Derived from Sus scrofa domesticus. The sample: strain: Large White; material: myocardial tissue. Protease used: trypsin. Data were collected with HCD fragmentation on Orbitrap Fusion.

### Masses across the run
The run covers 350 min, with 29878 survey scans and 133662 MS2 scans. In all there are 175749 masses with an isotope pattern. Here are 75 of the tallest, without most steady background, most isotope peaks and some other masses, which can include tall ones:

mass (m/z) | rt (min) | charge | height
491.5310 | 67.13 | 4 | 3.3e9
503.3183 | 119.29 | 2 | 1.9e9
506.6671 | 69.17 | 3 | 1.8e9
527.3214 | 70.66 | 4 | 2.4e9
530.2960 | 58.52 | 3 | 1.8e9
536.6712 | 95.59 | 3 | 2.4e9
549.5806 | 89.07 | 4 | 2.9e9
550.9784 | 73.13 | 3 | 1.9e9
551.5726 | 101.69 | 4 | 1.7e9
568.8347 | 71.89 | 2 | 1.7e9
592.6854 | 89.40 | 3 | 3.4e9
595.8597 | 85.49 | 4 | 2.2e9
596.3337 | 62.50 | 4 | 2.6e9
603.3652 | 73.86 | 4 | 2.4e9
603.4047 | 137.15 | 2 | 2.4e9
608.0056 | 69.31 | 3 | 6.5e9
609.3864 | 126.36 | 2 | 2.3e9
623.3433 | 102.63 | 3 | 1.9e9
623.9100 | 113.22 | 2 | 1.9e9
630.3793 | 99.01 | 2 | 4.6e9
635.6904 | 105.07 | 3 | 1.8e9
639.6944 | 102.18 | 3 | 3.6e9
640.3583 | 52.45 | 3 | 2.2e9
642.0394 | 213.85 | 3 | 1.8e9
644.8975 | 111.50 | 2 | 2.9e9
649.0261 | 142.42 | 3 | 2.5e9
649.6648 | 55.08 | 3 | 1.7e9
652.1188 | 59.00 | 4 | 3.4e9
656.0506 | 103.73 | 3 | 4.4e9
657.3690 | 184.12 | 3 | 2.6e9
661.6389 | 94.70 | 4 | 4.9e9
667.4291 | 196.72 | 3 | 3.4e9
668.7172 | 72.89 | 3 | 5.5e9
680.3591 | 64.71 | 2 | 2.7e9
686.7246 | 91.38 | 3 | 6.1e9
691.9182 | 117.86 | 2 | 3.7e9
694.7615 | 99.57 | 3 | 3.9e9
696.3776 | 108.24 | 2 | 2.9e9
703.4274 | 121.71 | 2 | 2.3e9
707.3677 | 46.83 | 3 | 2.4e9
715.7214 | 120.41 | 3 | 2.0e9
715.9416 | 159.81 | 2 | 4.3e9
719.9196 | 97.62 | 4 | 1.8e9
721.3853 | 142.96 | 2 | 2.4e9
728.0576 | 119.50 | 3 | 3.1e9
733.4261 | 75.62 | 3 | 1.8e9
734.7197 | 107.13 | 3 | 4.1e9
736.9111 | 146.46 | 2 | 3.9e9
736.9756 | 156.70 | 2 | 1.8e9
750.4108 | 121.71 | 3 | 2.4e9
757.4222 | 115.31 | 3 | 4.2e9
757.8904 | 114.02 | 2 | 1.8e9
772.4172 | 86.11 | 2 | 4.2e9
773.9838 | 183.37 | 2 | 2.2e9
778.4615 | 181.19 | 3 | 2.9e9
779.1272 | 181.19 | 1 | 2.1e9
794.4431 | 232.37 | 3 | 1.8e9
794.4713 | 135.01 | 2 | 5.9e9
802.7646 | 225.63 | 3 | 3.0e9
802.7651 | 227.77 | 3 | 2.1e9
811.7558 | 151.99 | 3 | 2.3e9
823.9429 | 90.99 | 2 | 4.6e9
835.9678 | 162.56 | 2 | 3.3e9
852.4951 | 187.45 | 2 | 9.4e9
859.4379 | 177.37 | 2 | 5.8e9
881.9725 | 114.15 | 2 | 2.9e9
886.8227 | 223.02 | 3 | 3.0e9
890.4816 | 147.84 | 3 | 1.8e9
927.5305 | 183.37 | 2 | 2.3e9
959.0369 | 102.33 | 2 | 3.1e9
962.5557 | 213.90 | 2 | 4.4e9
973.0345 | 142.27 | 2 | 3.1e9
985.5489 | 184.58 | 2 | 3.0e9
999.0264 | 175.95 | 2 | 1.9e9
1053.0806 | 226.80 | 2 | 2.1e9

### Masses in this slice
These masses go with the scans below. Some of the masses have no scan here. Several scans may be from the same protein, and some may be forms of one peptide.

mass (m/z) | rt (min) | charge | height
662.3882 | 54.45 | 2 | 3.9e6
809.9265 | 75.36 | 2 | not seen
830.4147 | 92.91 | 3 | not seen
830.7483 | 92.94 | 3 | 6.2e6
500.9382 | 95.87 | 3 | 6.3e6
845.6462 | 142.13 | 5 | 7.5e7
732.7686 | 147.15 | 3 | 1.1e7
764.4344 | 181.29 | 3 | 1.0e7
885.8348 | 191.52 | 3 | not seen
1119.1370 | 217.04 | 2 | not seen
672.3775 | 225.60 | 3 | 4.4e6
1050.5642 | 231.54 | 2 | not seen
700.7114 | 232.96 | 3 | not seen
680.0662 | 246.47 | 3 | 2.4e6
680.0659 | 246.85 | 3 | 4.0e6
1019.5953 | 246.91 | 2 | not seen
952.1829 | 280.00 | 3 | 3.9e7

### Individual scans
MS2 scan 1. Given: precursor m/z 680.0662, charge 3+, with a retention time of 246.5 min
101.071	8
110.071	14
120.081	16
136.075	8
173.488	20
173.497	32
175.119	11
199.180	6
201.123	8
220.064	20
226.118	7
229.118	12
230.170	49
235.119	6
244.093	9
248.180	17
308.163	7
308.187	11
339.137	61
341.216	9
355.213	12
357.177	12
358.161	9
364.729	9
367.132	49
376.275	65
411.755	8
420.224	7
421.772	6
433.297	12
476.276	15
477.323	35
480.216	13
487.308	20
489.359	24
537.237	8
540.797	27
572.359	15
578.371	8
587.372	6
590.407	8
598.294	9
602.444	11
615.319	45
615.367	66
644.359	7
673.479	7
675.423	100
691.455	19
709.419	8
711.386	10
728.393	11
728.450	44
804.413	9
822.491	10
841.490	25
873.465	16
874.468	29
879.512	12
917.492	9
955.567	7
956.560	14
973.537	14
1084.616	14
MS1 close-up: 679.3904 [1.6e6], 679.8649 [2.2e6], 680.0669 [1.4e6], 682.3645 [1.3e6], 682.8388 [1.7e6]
Suggested sequence: [+229.1629]-GSLQILDQLLLPQQSR
Confidence in the match: confident, 99%
Other contenders: none
Matched peaks: y1 = 175.119, y5 = 615.319, y5++ = 308.163, y7 = 841.490, b3 = 487.308, b4 = 615.367, b5 = 728.450, b7 = 956.560, b8 = 1084.616, y5-NH3 = 598.294, y6-NH3 = 711.386, a4 = 587.372, int. LDQ = 357.177, immonium Q = 101.071, cleaved tag = 230.170

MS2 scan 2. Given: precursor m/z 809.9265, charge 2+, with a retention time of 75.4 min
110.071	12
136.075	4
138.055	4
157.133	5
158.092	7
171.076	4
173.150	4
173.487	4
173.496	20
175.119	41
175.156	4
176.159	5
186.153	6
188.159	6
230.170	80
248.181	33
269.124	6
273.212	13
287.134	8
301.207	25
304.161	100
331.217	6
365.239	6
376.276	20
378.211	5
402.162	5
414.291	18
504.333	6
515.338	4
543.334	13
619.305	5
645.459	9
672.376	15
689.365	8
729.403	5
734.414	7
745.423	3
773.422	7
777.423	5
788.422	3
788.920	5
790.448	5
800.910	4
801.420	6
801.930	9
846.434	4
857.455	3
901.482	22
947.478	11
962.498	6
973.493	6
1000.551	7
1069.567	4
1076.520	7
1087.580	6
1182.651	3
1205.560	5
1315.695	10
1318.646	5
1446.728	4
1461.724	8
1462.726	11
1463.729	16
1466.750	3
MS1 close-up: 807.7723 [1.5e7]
Suggested sequence: [+229.1629]-ALEETQVSLDER
Confidence in the match: confident, 99%
Other contenders: none
Matched peaks: y1 = 175.119, y2 = 304.161, y5 = 619.305, y7 = 846.434, y8 = 947.478, y9 = 1076.520, y10 = 1205.560, y11 = 1318.646, b1 = 301.207, b2 = 414.291, b3 = 543.334, b4 = 672.376, b5 = 773.422, b6 = 901.482, b7 = 1000.551, b8 = 1087.580, b10 = 1315.695, y1-NH3 = 158.092, y2-NH3 = 287.134, y3-NH3 = 402.162, b8-H2O = 1069.567, b9-H2O = 1182.651, a1 = 273.212, a3 = 515.338, a5 = 745.423, precursor-NH3++ = 801.420, cleaved tag = 230.170

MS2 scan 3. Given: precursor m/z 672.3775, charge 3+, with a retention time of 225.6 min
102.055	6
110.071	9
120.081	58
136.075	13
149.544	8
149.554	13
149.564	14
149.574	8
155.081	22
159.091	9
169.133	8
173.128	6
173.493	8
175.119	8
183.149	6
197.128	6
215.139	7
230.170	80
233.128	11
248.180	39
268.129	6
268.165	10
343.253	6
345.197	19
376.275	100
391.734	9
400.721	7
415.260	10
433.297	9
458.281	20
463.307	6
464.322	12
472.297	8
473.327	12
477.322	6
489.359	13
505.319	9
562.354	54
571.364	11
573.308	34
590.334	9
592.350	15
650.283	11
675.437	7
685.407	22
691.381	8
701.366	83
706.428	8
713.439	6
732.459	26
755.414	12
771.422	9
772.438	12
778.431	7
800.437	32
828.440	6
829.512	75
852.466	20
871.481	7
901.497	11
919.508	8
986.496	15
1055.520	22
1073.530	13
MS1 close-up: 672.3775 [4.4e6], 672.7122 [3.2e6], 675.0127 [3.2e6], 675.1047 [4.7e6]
Suggested sequence: [+229.1629]-DIDQVADSLPGLWK[+229.1629]
Confidence in the match: confident, 99%
Other contenders: none
Matched peaks: y1 = 376.275, y2 = 562.354, y3 = 675.437, y4 = 732.459, y5 = 829.512, y5++ = 415.260, b1 = 345.197, b2 = 458.281, b3 = 573.308, b4 = 701.366, b5 = 800.437, b7 = 986.496, b8 = 1073.530, b8-H2O = 1055.520, a5 = 772.438, int. PG = 155.081, int. LPG = 268.165, immonium W = 159.091, cleaved tag = 230.170

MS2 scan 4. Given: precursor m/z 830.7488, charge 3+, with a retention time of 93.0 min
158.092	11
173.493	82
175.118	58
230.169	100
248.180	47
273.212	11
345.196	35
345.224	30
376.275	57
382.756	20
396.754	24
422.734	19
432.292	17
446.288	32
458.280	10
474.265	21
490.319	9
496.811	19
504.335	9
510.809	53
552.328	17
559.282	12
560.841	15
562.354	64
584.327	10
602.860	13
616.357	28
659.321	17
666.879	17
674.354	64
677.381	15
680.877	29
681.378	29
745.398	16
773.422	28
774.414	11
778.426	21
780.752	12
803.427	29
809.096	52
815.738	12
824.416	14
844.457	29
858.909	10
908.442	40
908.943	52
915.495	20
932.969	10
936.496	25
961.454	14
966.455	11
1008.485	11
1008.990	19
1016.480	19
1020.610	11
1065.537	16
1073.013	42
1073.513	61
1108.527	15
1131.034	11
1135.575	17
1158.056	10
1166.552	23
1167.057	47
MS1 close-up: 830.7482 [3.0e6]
Suggested sequence: [+229.1629]-DLTDVAAQEAEREGATEEAVR as its M+1 isotope
Confidence in the match: confident, 99%
Other contenders: none
Matched peaks: y1 = 175.118, y3 = 345.224, y4 = 474.265, y9 = 961.454, y10++ = 559.282, y12++ = 659.321, y16++ = 858.909, y17++ = 908.442, y19++ = 1016.480, b1 = 345.196, b2 = 458.280, b4 = 674.354, b5 = 773.422, b6 = 844.457, b7 = 915.495, b17++ = 1008.485, b18++ = 1073.013, b19++ = 1108.527, b20++ = 1158.056, y1-NH3 = 158.092, precursor-H2O+++ = 824.416, cleaved tag = 230.169, y17++ 13C = 908.943, b17++ 13C = 1008.990, b18++ 13C = 1073.513

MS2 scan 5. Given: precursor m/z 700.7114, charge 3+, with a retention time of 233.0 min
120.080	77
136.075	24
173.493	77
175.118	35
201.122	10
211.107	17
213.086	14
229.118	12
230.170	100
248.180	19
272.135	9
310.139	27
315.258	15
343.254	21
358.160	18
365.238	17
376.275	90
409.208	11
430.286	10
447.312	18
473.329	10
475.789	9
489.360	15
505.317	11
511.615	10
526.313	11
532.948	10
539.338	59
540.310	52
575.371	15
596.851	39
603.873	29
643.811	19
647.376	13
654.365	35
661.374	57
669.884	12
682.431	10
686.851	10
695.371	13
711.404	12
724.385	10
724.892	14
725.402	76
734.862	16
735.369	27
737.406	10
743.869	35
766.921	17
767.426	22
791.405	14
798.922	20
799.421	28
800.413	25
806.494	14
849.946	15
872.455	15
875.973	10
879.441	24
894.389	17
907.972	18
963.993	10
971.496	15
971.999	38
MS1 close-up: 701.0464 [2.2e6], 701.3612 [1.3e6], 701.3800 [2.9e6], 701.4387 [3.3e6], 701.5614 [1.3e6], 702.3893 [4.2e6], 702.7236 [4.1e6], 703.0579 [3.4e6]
Suggested sequence: [+42.0106]-SVELEEALPLTTAEGAAK[+229.1629]
Confidence in the match: probable, 90%
Other contenders: none
Matched peaks: y1 = 376.275, y2 = 447.312, y4 = 575.371, b2 = 229.118, b3 = 358.160, y2-NH3 = 430.286, b2-H2O = 211.107, a2 = 201.122, cleaved tag = 230.170

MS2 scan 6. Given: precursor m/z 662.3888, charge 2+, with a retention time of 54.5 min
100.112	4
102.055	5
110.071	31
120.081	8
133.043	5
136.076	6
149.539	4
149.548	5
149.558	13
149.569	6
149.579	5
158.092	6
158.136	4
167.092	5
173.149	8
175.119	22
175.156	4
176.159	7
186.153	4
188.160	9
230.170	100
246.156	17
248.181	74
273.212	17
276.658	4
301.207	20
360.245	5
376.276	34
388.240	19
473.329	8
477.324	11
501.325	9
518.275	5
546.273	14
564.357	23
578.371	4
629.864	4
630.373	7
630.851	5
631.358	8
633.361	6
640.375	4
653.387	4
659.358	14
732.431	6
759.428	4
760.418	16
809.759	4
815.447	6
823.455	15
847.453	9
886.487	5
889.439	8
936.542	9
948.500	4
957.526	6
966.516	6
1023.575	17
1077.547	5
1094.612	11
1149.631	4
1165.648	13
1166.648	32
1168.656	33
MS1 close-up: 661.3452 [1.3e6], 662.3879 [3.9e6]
Suggested sequence: [+229.1629]-ASLC[+57.0215]VSTK[+229.1629]
Confidence in the match: confident, 99%
Other contenders: none
Matched peaks: y1 = 376.276, y2 = 477.324, y3 = 564.357, y5 = 823.455, y6 = 936.542, y7 = 1023.575, b1 = 301.207, b2 = 388.240, b3 = 501.325, b5 = 760.418, b6 = 847.453, b7 = 948.500, a1 = 273.212, a2 = 360.245, a3 = 473.329, a5 = 732.431, precursor-H2O++ = 653.387, immonium C(cam) = 133.043, cleaved tag = 230.170

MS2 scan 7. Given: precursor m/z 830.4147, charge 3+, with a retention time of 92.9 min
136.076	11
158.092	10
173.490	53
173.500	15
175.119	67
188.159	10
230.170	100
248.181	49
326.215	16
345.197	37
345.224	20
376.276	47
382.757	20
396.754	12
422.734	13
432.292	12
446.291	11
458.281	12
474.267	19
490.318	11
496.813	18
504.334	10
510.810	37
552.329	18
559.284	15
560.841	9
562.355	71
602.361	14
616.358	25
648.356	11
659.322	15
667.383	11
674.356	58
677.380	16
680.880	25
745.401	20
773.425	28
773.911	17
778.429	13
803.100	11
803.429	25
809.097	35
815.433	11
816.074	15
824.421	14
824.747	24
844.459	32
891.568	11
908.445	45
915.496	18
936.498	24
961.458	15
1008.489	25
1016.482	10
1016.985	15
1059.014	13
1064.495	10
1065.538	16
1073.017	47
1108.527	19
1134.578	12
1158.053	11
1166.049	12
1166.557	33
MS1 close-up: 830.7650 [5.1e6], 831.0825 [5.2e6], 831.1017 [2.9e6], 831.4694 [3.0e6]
Suggested sequence: [+229.1629]-DLTDVAAQEAEREGATEEAVR
Confidence in the match: confident, 99%
Other contenders: none
Matched peaks: y1 = 175.119, y3 = 345.224, y4 = 474.267, y9 = 961.458, y10++ = 559.284, y12++ = 659.322, y17++ = 908.445, y19++ = 1016.482, b1 = 345.197, b2 = 458.281, b4 = 674.356, b5 = 773.425, b6 = 844.459, b7 = 915.496, b17++ = 1008.489, b18++ = 1073.017, b19++ = 1108.527, b20++ = 1158.053, y1-NH3 = 158.092, b18-NH3++ = 1064.495, cleaved tag = 230.170, y19++ 13C = 1016.985

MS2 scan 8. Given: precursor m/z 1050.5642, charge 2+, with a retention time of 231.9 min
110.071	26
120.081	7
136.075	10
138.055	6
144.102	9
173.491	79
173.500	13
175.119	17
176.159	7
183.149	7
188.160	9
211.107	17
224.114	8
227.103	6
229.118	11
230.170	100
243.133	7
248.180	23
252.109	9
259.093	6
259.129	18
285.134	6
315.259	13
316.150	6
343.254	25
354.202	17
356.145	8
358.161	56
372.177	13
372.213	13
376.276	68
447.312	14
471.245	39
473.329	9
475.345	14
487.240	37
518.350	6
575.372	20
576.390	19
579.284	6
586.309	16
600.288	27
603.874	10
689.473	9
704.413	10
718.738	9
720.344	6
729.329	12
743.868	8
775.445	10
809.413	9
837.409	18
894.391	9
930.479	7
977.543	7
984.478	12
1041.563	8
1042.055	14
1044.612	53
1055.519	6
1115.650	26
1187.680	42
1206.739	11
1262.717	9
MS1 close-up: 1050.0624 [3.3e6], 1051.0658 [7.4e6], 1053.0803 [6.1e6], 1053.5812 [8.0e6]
The same neutral mass as scan 5, in a different charge state. Recurring here: that scan's b2, b3, y1, y2 and y4.
Suggested sequence: [+42.0106]-SVELEEALPLTTAEGAAK[+229.1629]
Confidence in the match: confident, 99%
Other contenders: none
Matched peaks: y1 = 376.276, y2 = 447.312, y3 = 518.350, y4 = 575.372, y5 = 704.413, y6 = 775.445, y8 = 977.543, y10 = 1187.680, b2 = 229.118, b3 = 358.161, b4 = 471.245, b5 = 600.288, b6 = 729.329, b2-H2O = 211.107, precursor-H2O++ = 1041.563, precursor-NH3++ = 1042.055, int. ELE = 372.177, cleaved tag = 230.170

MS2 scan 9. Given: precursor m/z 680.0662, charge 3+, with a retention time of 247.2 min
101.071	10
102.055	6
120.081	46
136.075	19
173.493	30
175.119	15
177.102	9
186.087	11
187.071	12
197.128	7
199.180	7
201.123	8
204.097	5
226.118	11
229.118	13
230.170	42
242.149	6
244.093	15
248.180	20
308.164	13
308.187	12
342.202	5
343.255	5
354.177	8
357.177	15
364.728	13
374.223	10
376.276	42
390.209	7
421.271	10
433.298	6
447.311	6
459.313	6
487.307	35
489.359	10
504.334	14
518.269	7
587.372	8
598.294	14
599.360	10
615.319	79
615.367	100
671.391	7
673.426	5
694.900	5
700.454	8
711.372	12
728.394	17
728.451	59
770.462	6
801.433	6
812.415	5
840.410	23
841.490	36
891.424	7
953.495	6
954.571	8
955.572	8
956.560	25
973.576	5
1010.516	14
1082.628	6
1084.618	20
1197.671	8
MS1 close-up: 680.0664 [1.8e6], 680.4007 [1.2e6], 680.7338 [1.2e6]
The same precursor as scan 1. The peaks in common include scan 1's b4, b5, b7, b8, y1, y5, y5++ and y7.
Suggested sequence: [+229.1629]-GSLQILDQLLLPQQSR
Confidence in the match: confident, 99%
Other contenders: none
Matched peaks: y1 = 175.119, y3 = 390.209, y4 = 518.269, y5 = 615.319, y5++ = 308.164, y7 = 841.490, y8 = 954.571, y9 = 1082.628, b2 = 374.223, b3 = 487.307, b4 = 615.367, b5 = 728.451, b7 = 956.560, b8 = 1084.618, y5-NH3 = 598.294, y6-NH3 = 711.372, a3 = 459.313, a4 = 587.372, a5 = 700.454, int. SL = 201.123, int. PQ = 226.118, int. LD = 229.118, int. LQ = 242.149, int. DQ = 244.093, int. ILD = 342.202, int. PQQ = 354.177, int. LDQ = 357.177, immonium Q = 101.071, cleaved tag = 230.170, y8 13C = 955.572

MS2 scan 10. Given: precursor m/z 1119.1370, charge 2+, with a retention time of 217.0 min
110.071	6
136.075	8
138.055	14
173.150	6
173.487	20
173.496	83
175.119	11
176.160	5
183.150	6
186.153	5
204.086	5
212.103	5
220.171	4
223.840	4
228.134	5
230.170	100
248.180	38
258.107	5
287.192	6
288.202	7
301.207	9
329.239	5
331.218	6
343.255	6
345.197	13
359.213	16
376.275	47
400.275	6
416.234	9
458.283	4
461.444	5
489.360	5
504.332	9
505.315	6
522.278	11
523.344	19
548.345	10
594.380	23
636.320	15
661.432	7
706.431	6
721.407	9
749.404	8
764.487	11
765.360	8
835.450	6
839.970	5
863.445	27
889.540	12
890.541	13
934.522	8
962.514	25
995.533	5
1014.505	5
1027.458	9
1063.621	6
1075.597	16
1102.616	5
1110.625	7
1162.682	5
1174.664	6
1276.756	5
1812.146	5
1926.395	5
Suggested sequence: [+229.1629]-EYGGLNVLVNNAGIAFK[+229.1629]
Confidence in the match: confident, 99%
Other contenders: none
Matched peaks: y1 = 376.275, y2 = 523.344, y3 = 594.380, y5 = 764.487, y9 = 1162.682, b1 = 359.213, b2 = 522.278, b4 = 636.320, b5 = 749.404, b6 = 863.445, b7 = 962.514, b8 = 1075.597, b9 = 1174.664, a1 = 331.218, a5 = 721.407, a6 = 835.450, a7 = 934.522, precursor-NH3++ = 1110.625, int. GGL = 228.134, immonium Y = 136.075, cleaved tag = 230.170

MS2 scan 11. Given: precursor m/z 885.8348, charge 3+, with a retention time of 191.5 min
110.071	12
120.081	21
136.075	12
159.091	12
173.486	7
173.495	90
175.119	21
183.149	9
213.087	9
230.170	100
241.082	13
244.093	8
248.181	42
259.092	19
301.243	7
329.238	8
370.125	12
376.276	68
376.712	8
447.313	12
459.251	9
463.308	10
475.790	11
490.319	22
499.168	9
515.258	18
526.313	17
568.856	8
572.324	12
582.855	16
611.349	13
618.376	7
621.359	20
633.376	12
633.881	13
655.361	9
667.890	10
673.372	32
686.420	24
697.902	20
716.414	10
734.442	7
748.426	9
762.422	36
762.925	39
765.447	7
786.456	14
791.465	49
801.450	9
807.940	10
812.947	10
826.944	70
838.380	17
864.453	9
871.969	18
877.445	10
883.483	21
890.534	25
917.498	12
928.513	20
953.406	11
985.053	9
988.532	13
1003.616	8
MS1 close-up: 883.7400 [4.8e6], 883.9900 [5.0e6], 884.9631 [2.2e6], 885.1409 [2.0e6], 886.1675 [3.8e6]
Suggested sequence: [+229.1629]-FK[+229.1629]SETITEEELVGLMNK[+229.1629]
Confidence in the match: confident, 99%
Other contenders: none
Matched peaks: y1 = 376.276, y2 = 490.319, y3 = 621.359, y4 = 734.442, y5 = 791.465, y6 = 890.534, y7 = 1003.616, b4++ = 475.790, b5++ = 526.313, b6++ = 582.855, b7++ = 633.376, b8++ = 697.902, b9++ = 762.422, b10++ = 826.944, b11++ = 883.483, immonium F = 120.081, cleaved tag = 230.170, b7++ 13C = 633.881, b9++ 13C = 762.925
Likely co-fragmented peptide: [+229.1629]-DVQTPFAVELEVFDGHEPEGGR, charge 3, m/z 886.44; its peaks: y1 = 175.119, y5 = 515.258, b3 = 572.324, b4 = 673.372, y8 = 838.380, b6 = 917.498, y9 = 953.406, b7 = 988.532

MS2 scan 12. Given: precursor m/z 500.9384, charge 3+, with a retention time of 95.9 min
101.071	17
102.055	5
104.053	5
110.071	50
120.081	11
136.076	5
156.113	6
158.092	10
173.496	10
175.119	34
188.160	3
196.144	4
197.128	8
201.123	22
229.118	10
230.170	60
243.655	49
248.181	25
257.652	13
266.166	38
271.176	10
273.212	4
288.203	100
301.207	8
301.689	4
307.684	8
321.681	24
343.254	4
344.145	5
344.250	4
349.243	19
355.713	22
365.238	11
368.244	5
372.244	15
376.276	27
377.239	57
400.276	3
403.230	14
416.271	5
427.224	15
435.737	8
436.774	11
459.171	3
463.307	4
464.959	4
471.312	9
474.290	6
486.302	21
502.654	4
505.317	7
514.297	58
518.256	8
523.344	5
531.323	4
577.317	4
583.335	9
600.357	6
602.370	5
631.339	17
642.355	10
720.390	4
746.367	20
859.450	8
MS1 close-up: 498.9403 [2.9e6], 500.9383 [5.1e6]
Suggested sequence: [+229.1629]-FHQLDIDDLR
Confidence in the match: confident, 99%
Other contenders: none
Matched peaks: y1 = 175.119, y2 = 288.203, y3 = 403.230, y4 = 518.256, y5 = 631.339, y6 = 746.367, y7 = 859.450, b1 = 377.239, b2 = 514.297, b2++ = 257.652, b3 = 642.355, b3++ = 321.681, b5++ = 435.737, y1-NH3 = 158.092, y2-NH3 = 271.176, b5-NH3++ = 427.224, a1 = 349.243, a2 = 486.302, int. LD-CO = 201.123, int. LD = 229.118, int. DID = 344.145, int. DIDD = 459.171, immonium Q = 101.071, immonium H = 110.071, immonium F = 120.081, cleaved tag = 230.170

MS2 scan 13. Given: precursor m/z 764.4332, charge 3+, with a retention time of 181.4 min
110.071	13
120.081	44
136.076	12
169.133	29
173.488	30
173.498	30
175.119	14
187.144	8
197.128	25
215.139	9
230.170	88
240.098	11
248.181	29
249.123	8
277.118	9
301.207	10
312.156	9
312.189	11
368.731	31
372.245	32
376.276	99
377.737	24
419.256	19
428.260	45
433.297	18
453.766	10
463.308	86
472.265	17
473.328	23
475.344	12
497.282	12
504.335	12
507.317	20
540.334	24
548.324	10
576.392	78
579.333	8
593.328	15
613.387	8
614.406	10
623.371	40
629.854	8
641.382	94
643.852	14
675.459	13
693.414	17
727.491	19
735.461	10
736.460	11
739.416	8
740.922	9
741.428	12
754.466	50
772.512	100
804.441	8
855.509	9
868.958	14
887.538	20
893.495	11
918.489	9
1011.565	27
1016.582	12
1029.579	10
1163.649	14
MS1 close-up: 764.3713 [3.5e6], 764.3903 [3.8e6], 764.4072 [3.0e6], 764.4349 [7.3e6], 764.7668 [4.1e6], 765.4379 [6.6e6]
Suggested sequence: [+229.1629]-AAPATITSSVFEDPVISK[+229.1629]
Confidence in the match: confident, 99%
Other contenders: none
Matched peaks: y1 = 376.276, y2 = 463.308, y3 = 576.392, y4 = 675.459, y5 = 772.512, y6 = 887.538, y7 = 1016.582, y8 = 1163.649, b1 = 301.207, b2 = 372.245, b4 = 540.334, b5 = 641.382, b6 = 754.466, b7 = 855.509, b9 = 1029.579, b5-H2O = 623.371, b6-H2O = 736.460, b9-H2O = 1011.565, a5 = 613.387, int. PV-CO = 169.133, int. TI-CO = 187.144, int. PV = 197.128, int. TI = 215.139, int. FE-CO = 249.123, int. FE = 277.118, int. DPV = 312.156, immonium F = 120.081, cleaved tag = 230.170

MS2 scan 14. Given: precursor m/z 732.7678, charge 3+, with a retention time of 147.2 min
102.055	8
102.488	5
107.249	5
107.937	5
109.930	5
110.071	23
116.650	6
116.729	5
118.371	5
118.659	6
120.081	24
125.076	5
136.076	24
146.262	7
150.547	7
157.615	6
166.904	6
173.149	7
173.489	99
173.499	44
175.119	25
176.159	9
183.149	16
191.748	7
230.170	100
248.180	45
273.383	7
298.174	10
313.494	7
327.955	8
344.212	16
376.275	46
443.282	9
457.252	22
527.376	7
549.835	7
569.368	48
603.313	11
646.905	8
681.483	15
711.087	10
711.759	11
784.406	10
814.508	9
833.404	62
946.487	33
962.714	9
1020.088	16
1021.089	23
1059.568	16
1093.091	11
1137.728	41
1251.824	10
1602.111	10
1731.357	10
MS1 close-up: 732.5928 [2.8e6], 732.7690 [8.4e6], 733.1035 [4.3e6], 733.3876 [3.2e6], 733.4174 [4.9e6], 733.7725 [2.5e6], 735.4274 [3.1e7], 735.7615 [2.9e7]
Suggested sequence: [+229.1629]-NVC[+57.0215]TELLPLIK[+229.1629]PQGR
Confidence in the match: confident, 99%
Other contenders: none
Matched peaks: y1 = 175.119, y4 = 457.252, y5 = 814.508, y8 = 1137.728, y8++ = 569.368, b1 = 344.212, b2 = 443.282, b3 = 603.313, b5 = 833.404, b6 = 946.487, b7 = 1059.568, int. PLIK[+229.1629] = 681.483, immonium E = 102.055, cleaved tag = 230.170

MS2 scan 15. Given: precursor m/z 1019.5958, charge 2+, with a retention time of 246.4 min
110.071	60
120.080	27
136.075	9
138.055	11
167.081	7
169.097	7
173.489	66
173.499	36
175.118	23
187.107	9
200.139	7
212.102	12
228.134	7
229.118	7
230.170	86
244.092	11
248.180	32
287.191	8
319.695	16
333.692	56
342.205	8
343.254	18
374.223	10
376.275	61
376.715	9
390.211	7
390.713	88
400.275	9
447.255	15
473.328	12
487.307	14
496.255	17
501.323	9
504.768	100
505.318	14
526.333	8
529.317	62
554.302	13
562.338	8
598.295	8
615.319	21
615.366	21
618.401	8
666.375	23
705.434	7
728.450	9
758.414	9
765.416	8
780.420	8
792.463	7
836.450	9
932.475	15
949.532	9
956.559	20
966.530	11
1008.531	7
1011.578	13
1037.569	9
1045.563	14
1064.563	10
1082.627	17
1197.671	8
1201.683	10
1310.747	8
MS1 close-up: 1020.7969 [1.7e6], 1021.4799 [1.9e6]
The same neutral mass as scan 1, in a different charge state and at about the same time. The peaks in common include that scan's b3, b4, b5, b7, y1 and y5.
Suggested sequence: [+229.1629]-GSLQILDQLLLPQQSR
Confidence in the match: probable, 90%
Other contenders: none
Matched peaks: y1 = 175.118, y3 = 390.211, y5 = 615.319, y9 = 1082.627, y11 = 1310.747, b1 = 287.191, b2 = 374.223, b3 = 487.307, b4 = 615.366, b5 = 728.450, b7 = 956.559, y5-NH3 = 598.295, cleaved tag = 230.170

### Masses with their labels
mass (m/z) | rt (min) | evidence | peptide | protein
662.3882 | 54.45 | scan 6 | [+229.1629]-ASLC[+57.0215]VSTK[+229.1629] | PARP1
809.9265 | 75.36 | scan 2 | [+229.1629]-ALEETQVSLDER | Multimerin-2 (A0A4X1VHL5)
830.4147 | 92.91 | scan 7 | [+229.1629]-DLTDVAAQEAEREGATEEAVR | MRI1
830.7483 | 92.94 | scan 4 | [+229.1629]-DLTDVAAQEAEREGATEEAVR as its M+1 isotope | MRI1
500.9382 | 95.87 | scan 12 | [+229.1629]-FHQLDIDDLR | Carbonyl reductase (NADPH) (A0A481BPQ4)
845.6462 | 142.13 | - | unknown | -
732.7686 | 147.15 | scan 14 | [+229.1629]-NVC[+57.0215]TELLPLIK[+229.1629]PQGR | Carbonyl reductase (NADPH) (A0A481BPQ4)
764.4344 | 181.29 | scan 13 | [+229.1629]-AAPATITSSVFEDPVISK[+229.1629] | MRPS7
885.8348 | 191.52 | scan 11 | [+229.1629]-FK[+229.1629]SETITEEELVGLMNK[+229.1629] | Carbonyl reductase (NADPH) (A0A481BPQ4)
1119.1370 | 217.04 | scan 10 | [+229.1629]-EYGGLNVLVNNAGIAFK[+229.1629] | Carbonyl reductase (NADPH) (A0A481BPQ4)
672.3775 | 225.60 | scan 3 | [+229.1629]-DIDQVADSLPGLWK[+229.1629] | Multimerin-2 (A0A4X1VHL5)
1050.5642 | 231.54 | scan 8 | [+42.0106]-SVELEEALPLTTAEGAAK[+229.1629] | H1-10
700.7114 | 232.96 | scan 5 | [+42.0106]-SVELEEALPLTTAEGAAK[+229.1629] | H1-10
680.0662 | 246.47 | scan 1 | [+229.1629]-GSLQILDQLLLPQQSR | MRI1
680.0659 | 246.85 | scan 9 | [+229.1629]-GSLQILDQLLLPQQSR | MRI1
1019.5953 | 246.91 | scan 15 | [+229.1629]-GSLQILDQLLLPQQSR | MRI1
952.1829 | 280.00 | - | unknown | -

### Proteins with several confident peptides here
- Scans 1, 4, 7, 9 and 15: 2 peptides of Methylthioribose-1-phosphate isomerase (MRI1, A0A8D1Q6A0). These scans cover residues 50-65 and 166-186 of its 422 residues.
- Scans 2 and 3: 2 peptides of Multimerin-2 (A0A4X1VHL5). These scans cover residues 195-208 and 521-532 of its 947 residues.
- Scans 10, 11, 12 and 14: 4 peptides of Carbonyl reductase (NADPH) (A0A481BPQ4). These scans cover residues 59-68, 80-96, 120-134 and 158-174 of its 289 residues.